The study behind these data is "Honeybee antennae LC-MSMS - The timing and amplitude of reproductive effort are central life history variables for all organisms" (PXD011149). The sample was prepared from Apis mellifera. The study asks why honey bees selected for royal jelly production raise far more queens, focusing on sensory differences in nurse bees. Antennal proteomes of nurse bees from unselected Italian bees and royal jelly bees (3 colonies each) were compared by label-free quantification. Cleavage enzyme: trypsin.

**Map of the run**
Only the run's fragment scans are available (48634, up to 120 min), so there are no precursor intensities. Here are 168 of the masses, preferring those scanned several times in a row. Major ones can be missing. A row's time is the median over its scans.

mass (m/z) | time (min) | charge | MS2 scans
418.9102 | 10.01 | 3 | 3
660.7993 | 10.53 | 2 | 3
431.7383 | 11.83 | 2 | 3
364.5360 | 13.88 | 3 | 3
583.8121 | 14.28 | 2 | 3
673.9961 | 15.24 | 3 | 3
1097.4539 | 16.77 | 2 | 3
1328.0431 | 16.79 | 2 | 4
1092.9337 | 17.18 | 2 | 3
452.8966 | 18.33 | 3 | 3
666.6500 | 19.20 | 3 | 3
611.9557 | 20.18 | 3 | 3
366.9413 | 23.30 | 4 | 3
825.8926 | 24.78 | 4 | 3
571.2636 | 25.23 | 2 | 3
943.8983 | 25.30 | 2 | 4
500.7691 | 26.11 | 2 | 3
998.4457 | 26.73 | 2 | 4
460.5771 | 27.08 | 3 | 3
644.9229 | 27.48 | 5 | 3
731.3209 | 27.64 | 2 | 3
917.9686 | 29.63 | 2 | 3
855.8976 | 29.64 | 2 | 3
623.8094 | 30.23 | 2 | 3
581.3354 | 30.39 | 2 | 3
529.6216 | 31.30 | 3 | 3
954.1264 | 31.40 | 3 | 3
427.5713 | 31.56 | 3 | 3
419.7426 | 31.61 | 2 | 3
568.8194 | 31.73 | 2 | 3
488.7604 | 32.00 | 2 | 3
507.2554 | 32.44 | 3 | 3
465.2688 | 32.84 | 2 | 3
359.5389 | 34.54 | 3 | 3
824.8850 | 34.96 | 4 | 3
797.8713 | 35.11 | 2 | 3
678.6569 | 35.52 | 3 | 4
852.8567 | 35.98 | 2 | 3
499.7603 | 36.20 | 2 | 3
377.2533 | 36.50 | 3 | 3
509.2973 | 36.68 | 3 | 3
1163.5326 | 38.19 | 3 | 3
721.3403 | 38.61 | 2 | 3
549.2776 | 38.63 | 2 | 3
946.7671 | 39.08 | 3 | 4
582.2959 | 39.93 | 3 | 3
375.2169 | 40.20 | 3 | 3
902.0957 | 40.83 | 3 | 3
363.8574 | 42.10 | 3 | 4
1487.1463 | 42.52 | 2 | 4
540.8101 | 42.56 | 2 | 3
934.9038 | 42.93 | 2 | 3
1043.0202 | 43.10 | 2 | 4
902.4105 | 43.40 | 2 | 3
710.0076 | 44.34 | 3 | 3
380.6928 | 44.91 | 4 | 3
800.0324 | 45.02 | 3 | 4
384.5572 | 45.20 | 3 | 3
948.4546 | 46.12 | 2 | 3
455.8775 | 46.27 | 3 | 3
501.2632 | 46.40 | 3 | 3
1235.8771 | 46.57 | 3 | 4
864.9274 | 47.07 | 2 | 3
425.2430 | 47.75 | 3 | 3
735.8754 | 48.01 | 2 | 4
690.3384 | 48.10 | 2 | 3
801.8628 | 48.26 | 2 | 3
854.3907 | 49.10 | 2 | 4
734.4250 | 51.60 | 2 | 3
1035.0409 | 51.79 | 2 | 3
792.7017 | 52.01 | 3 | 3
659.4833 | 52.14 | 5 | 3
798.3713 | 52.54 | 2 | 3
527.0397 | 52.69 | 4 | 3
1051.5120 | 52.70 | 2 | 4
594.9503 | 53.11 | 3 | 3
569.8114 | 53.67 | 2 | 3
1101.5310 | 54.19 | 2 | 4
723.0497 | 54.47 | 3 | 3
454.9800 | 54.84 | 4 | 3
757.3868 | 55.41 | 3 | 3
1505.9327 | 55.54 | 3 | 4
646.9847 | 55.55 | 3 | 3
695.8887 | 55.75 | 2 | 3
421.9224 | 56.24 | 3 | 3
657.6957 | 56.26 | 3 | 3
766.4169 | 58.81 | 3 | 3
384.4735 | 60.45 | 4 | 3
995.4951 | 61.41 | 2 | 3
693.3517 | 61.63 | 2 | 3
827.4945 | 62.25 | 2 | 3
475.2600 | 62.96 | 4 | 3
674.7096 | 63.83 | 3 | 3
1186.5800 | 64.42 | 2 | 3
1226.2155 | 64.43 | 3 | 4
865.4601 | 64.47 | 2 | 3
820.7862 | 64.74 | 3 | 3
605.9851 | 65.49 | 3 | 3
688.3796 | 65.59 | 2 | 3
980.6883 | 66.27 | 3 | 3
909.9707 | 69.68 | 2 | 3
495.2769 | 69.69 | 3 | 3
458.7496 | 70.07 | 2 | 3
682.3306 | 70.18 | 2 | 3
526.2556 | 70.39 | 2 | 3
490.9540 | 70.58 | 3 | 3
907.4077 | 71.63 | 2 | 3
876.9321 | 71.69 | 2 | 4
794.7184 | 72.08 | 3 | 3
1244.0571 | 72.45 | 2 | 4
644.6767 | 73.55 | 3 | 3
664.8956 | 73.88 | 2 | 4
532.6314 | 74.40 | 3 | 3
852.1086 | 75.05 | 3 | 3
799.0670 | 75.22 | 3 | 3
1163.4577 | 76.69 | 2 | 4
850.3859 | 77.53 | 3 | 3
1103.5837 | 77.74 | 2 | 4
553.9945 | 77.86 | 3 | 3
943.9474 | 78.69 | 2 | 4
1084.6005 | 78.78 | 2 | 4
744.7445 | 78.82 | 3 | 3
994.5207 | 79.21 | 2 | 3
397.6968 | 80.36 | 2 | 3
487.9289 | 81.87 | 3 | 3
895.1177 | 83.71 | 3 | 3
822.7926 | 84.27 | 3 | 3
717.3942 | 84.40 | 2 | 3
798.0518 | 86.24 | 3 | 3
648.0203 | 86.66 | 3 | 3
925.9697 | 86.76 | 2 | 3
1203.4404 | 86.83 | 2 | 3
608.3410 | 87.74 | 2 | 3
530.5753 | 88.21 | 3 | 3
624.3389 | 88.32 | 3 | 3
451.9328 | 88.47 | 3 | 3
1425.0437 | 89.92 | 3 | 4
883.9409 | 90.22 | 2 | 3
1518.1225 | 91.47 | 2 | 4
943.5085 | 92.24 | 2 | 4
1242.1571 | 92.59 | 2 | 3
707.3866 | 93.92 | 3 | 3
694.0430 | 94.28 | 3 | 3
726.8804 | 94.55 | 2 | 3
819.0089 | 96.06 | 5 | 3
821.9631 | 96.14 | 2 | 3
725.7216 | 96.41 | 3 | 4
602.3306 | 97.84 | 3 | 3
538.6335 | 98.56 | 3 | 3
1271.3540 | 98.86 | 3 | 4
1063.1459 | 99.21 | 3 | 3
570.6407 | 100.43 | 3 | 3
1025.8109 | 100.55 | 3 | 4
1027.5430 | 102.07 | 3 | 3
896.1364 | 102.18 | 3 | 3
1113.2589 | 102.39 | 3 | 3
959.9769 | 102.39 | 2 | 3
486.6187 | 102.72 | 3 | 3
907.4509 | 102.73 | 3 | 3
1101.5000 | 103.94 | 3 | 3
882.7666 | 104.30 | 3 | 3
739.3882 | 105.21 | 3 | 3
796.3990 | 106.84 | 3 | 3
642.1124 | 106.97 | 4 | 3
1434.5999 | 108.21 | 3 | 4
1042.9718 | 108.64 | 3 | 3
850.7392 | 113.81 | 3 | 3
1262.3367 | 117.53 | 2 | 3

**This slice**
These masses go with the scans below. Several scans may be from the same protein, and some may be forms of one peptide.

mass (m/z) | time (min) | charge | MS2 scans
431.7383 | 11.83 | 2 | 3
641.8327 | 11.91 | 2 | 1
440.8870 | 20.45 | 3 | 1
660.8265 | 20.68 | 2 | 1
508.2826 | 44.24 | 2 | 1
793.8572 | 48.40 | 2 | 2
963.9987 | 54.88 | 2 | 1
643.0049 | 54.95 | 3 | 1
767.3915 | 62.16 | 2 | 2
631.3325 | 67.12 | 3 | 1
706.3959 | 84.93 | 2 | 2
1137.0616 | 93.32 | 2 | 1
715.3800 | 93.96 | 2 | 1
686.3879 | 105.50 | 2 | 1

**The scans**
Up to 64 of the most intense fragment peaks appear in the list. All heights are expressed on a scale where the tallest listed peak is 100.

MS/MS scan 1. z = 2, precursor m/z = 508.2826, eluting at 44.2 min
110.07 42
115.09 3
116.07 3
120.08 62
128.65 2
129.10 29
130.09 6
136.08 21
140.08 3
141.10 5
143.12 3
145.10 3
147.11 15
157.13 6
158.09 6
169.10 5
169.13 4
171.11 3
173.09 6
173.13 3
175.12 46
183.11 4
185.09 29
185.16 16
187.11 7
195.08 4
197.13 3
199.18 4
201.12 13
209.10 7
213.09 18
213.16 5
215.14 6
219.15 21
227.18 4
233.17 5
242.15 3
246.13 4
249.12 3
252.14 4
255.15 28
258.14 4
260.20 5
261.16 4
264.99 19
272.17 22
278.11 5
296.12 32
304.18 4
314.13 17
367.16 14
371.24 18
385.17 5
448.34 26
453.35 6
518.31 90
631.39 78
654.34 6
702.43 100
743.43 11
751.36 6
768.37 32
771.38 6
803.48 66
Possible peptides:
#1 DPTALFVPR	99%
Ions assigned: 175.12 y1 | 272.17 y2 | 371.24 y3 | 518.31 y4 | 631.39 y5 | 702.43 y6 | 803.48 y7 | 213.09 b2 | 314.13 b3 | 385.17 b4 | 158.09 y1-NH3 | 255.15 y2-NH3 | 195.08 b2-H2O | 296.12 b3-H2O | 367.16 b4-H2O | 185.09 a2 | 145.10 internal TA-CO | 169.13 internal VP-CO | 173.09 internal TA | 197.13 internal VP | 233.17 internal LF-CO | 261.16 internal LF | 120.08 immonium F

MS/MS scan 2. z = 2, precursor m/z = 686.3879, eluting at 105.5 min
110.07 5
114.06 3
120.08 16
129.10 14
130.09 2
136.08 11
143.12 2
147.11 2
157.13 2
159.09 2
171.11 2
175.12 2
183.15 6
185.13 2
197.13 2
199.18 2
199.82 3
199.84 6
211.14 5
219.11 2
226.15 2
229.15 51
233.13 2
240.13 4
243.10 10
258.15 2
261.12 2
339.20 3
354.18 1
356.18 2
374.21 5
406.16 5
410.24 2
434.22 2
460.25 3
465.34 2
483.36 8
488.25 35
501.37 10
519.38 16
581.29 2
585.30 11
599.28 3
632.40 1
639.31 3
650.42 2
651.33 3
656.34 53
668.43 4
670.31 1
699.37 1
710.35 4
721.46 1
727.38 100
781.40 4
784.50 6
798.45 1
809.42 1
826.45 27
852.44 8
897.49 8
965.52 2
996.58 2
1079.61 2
Possible peptides: unassigned

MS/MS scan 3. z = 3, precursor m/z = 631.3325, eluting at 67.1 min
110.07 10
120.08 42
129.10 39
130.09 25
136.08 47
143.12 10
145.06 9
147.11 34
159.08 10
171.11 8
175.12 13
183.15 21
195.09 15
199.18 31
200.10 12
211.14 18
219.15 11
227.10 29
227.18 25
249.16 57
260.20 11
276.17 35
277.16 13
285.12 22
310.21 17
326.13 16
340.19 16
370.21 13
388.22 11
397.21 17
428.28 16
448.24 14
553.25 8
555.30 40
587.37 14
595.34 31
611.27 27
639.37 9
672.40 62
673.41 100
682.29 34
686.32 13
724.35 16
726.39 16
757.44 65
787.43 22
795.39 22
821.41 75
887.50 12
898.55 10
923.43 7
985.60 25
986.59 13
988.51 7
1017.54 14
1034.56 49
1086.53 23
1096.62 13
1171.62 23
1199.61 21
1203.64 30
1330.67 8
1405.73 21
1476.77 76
Possible peptides:
#1 SGTGIAAMSVMRPELIMK	90%
Ions assigned: 147.11 y1 | 1017.54 y8 | 1203.64 y10 | 1405.73 y12 | 1476.77 y13 | 145.06 b2 | 129.10 y1-H2O | 130.09 y1-NH3 | 285.12 b4-H2O | 686.32 b14-NH3++

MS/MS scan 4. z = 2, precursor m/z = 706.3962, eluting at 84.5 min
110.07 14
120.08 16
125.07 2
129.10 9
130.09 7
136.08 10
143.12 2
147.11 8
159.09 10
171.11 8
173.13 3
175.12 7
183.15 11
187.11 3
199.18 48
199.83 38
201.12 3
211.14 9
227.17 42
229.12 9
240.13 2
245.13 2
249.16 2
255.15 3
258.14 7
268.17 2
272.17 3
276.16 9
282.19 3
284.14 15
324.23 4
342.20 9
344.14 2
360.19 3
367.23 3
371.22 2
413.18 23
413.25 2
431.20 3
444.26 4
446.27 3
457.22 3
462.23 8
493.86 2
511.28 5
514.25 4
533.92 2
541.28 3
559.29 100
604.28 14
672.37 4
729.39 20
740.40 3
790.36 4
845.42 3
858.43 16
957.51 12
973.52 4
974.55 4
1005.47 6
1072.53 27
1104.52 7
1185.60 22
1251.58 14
Possible peptides:
#1 ILIDVEGLPWEK	99%
Ions assigned: 147.11 y1 | 276.16 y2 | 462.23 y3 | 559.29 y4 | 672.37 y5 | 729.39 y6 | 858.43 y7 | 957.51 y8 | 1072.53 y9 | 1185.60 y10 | 227.17 b2 | 129.10 y1-H2O | 130.09 y1-NH3 | 258.14 y2-H2O | 541.28 y4-H2O | 199.18 a2 | 143.12 internal GL-CO | 171.11 internal GL | 183.15 internal LP-CO | 201.12 internal ID-CO | 211.14 internal LP | 229.12 internal ID | 268.17 internal GLP | 284.14 internal PW | 342.20 internal LID | 344.14 internal DVE | 413.18 internal PWE | 159.09 immonium W

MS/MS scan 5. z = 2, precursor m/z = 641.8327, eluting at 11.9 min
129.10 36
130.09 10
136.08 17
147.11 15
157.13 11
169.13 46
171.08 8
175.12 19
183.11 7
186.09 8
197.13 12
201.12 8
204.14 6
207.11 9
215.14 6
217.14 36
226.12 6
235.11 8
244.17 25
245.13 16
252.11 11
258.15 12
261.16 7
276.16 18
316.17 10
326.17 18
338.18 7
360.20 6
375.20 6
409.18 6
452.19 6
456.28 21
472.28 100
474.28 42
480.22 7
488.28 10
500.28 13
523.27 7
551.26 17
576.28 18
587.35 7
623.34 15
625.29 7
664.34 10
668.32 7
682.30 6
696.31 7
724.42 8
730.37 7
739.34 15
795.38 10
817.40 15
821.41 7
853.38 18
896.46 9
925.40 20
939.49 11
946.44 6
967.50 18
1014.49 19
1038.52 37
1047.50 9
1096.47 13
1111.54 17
Possible peptides:
#1 IMAAGDHVINNK	99%
Ions assigned: 147.11 y1 | 261.16 y2 | 375.20 y3 | 488.28 y4 | 587.35 y5 | 724.42 y6 | 896.46 y8 | 967.50 y9 | 1038.52 y10 | 245.13 b2 | 316.17 b3 | 696.31 b7 | 795.38 b8 | 129.10 y1-H2O | 130.09 y1-NH3 | 217.14 a2 | 668.32 a7 | 409.18 internal GDHV
Likely also present: ALDQNYSEANR, 2+, precursor 640.80. Ions: 175.12 y1 | 360.20 y3 | 576.28 y5 | 739.34 y6 | 853.38 y7 | 1096.47 y9

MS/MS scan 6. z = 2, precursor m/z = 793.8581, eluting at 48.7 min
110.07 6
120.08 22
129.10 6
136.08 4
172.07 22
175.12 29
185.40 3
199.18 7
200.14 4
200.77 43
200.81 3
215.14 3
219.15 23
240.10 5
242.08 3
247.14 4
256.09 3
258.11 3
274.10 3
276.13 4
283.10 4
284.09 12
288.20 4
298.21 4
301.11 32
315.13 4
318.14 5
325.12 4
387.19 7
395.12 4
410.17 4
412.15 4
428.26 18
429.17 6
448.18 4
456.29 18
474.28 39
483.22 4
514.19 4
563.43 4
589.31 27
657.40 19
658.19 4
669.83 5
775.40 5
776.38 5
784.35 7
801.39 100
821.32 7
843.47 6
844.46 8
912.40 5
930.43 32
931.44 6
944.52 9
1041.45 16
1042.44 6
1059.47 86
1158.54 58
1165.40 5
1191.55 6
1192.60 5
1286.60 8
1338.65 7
Possible peptides:
#1 NGEQVEEPDDWLR	99%
Ions assigned: 175.12 y1 | 288.20 y2 | 474.28 y3 | 589.31 y4 | 801.39 y6 | 930.43 y7 | 1059.47 y8 | 1158.54 y9 | 1286.60 y10 | 172.07 b2 | 301.11 b3 | 429.17 b4 | 784.35 y6-NH3 | 1041.45 y8-H2O | 1042.44 y8-NH3 | 283.10 b3-H2O | 284.09 b3-NH3 | 412.15 b4-NH3 | 315.13 internal GEQ | 514.19 internal PDDW
Likely also present: VFFDMTADTKPVGR, 2+, precursor 792.40. Ions: 247.14 b2 | 428.26 y4 | 657.40 y6 | 843.47 y8 | 944.52 y9

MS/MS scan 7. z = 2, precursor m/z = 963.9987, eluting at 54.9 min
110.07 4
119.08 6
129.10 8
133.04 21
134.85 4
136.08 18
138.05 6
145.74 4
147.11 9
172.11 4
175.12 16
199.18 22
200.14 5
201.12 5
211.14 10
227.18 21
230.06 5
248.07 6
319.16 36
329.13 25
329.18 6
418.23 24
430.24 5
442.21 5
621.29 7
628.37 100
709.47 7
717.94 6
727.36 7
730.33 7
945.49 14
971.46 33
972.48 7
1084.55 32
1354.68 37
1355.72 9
Possible peptides:
#1 LIC[+57.0215]SVGNVINNDPIVGDK	90%
Ions assigned: 147.11 y1 | 319.16 y3 | 418.23 y4 | 628.37 y6 | 971.46 y9 | 1084.55 y10 | 1354.68 y13 | 227.18 b2 | 129.10 y1-H2O | 199.18 a2 | 211.14 internal PI | 230.06 internal C[+57.0215]S-H2O | 248.07 internal C[+57.0215]S | 133.04 immonium C(cam)

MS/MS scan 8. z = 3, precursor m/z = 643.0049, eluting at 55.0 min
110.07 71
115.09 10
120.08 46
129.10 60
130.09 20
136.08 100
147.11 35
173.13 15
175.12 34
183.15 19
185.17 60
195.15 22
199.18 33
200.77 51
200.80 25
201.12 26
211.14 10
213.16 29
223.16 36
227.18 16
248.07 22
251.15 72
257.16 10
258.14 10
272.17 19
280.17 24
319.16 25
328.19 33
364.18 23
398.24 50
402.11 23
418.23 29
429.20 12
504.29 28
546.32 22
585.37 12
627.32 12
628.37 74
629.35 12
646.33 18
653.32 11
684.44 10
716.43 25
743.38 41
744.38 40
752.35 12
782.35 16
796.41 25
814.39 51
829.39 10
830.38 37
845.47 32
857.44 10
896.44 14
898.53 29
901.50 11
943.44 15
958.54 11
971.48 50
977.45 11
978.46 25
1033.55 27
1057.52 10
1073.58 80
Same neutral mass as scan 7, in a different charge state and at about the same time. The peaks in common include that scan's b2, y1, y3, y4, y6 and y9.
Possible peptides:
#1 LIC[+57.0215]SVGNVINNDPIVGDK	99%
Ions assigned: 147.11 y1 | 319.16 y3 | 418.23 y4 | 628.37 y6 | 857.44 y8 | 971.48 y9 | 227.18 b2 | 744.38 b7 | 129.10 y1-H2O | 130.09 y1-NH3 | 199.18 a2

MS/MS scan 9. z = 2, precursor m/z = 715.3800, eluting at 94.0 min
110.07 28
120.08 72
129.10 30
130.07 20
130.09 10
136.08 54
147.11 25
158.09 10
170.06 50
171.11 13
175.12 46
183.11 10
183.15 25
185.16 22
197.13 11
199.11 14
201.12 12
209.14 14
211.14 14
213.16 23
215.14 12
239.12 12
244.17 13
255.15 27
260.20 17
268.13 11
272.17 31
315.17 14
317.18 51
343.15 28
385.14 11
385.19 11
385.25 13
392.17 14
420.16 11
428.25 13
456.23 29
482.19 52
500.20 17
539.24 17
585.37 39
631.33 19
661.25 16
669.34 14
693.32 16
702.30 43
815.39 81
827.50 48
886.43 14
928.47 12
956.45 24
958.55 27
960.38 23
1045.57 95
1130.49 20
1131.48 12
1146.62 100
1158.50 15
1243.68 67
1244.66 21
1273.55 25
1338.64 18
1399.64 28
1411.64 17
Possible peptides:
#1 WPTSMLESILPR	99%
Ions assigned: 175.12 y1 | 272.17 y2 | 385.25 y3 | 585.37 y5 | 827.50 y7 | 1045.57 y9 | 1146.62 y10 | 1243.68 y11 | 385.19 b3 | 158.09 y1-NH3 | 255.15 y2-NH3

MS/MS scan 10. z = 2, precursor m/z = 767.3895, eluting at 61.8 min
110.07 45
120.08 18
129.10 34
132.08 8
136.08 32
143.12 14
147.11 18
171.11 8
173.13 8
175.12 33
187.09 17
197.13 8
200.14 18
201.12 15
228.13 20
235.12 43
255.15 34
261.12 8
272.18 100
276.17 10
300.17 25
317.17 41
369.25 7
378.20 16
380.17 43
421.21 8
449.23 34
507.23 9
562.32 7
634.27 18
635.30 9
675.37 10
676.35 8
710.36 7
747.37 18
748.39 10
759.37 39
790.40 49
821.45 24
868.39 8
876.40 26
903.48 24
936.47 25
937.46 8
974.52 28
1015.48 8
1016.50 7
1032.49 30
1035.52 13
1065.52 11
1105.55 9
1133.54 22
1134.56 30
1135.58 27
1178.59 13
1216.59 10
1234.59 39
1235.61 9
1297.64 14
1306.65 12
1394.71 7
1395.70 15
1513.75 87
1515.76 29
Possible peptides:
#1 WIEMAINNIASSGK	99%
Ions assigned: 147.11 y1 | 378.20 y4 | 449.23 y5 | 562.32 y6 | 676.35 y7 | 790.40 y8 | 903.48 y9 | 974.52 y10 | 1105.55 y11 | 1234.59 y12 | 300.17 b2 | 129.10 y1-H2O | 1216.59 y12-H2O | 272.18 a2

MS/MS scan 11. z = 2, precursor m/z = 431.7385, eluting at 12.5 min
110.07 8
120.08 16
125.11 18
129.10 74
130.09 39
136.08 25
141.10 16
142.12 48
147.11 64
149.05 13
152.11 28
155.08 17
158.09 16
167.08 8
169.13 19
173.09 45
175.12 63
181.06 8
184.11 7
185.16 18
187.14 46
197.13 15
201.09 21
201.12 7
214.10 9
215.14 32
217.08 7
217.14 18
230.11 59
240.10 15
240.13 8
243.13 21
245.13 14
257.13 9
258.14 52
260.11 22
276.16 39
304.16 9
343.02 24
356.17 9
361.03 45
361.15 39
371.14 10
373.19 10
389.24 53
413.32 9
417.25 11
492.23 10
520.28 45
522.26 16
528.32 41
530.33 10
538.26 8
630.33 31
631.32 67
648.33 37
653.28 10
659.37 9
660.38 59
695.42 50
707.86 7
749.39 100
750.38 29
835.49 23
Possible peptides:
#1 LTQMLEK	99%
Ions assigned: 147.11 y1 | 276.16 y2 | 389.24 y3 | 520.28 y4 | 749.39 y6 | 215.14 b2 | 129.10 y1-H2O | 130.09 y1-NH3 | 258.14 y2-H2O | 630.33 y5-H2O | 631.32 y5-NH3 | 197.13 b2-H2O | 187.14 a2 | 361.15 internal TQM | 373.19 internal QML

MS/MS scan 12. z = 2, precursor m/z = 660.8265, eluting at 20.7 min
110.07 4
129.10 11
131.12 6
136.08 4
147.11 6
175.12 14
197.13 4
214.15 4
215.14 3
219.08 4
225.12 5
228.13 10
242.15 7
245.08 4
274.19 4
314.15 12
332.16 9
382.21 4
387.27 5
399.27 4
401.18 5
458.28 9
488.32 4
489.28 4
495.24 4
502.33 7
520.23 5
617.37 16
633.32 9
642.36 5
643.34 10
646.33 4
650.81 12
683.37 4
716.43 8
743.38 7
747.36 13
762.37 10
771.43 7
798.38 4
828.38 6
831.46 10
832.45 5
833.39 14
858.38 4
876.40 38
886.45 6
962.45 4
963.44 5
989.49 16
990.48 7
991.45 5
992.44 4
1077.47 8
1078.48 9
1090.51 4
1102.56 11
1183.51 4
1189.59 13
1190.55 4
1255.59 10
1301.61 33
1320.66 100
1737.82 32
Possible peptides:
#1 MSLIEEEGEKR	99%
Ions assigned: 175.12 y1 | 489.28 y4 | 747.36 y6 | 876.40 y7 | 989.49 y8 | 495.24 y8++ | 1102.56 y9 | 1189.59 y10 | 219.08 b2 | 332.16 b3 | 858.38 y7-H2O | 314.15 b3-H2O

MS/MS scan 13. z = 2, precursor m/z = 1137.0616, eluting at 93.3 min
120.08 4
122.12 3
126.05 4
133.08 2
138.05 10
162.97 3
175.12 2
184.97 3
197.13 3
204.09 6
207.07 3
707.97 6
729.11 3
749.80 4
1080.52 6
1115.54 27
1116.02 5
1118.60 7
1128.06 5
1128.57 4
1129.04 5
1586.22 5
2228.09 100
Possible peptides: no reliable match

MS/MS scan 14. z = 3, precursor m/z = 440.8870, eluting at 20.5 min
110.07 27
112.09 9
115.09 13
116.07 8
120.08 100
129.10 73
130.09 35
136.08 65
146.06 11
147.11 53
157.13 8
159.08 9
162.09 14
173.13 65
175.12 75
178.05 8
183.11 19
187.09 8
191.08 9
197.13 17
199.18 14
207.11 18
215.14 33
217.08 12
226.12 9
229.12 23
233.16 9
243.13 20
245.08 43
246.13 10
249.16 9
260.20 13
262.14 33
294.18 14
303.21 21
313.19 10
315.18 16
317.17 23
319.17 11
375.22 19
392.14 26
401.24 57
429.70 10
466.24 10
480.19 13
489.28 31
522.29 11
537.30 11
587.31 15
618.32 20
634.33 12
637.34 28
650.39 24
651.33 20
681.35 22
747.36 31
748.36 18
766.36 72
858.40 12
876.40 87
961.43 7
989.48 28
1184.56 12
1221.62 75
The same neutral mass as scan 12, at another charge and at about the same time. The peaks in common include that scan's y1, y4, y6, y7 and y8.
Possible peptides:
#1 MSLIEEEGEKR	99%
Ions assigned: 175.12 y1 | 303.21 y2 | 489.28 y4 | 618.32 y5 | 747.36 y6 | 876.40 y7 | 989.48 y8 | 858.40 y7-H2O | 429.70 y7-H2O++ | 191.08 a2 | 112.09 immonium R-NH3

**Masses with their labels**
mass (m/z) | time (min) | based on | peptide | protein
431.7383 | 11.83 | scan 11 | LTQMLEK | Alpha-1,4 glucan phosphorylase (A0A7M7GQ45)
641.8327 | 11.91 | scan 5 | IMAAGDHVINNK | RNA-binding protein squid isoform X1 (A0A7M7R4Y7)
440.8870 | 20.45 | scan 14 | MSLIEEEGEKR | Alpha-1,4 glucan phosphorylase (A0A7M7GQ45)
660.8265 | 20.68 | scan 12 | MSLIEEEGEKR | Alpha-1,4 glucan phosphorylase (A0A7M7GQ45)
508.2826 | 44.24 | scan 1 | DPTALFVPR | Alpha-1,4 glucan phosphorylase (A0A7M7GQ45)
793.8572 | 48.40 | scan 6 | NGEQVEEPDDWLR | Alpha-1,4 glucan phosphorylase (A0A7M7GQ45)
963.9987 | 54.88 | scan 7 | LIC[+57.0215]SVGNVINNDPIVGDK | Alpha-1,4 glucan phosphorylase (A0A7M7GQ45)
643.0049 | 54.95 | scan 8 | LIC[+57.0215]SVGNVINNDPIVGDK | Alpha-1,4 glucan phosphorylase (A0A7M7GQ45)
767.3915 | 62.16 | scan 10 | WIEMAINNIASSGK | Alpha-1,4 glucan phosphorylase (A0A7M7GQ45)
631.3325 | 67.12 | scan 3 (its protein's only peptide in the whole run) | SGTGIAAMSVMRPELIMK | vha16 (rests on one peptide)
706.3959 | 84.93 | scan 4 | ILIDVEGLPWEK | Alpha-1,4 glucan phosphorylase (A0A7M7GQ45)
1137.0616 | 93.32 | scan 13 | unlabelled | -
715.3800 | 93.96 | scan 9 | WPTSMLESILPR | Alpha-1,4 glucan phosphorylase (A0A7M7GQ45)
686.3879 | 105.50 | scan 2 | unlabelled | -

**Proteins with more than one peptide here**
- Scans 1, 4, 6, 7, 8, 9, 10, 11, 12 and 14: 8 peptides of Alpha-1,4 glucan phosphorylase (409267, A0A7M7GQ45). These scans cover residues 173-185, 353-364, 388-399, 429-439, 546-552, 594-602, 623-640 and 798-811 of its 844 residues.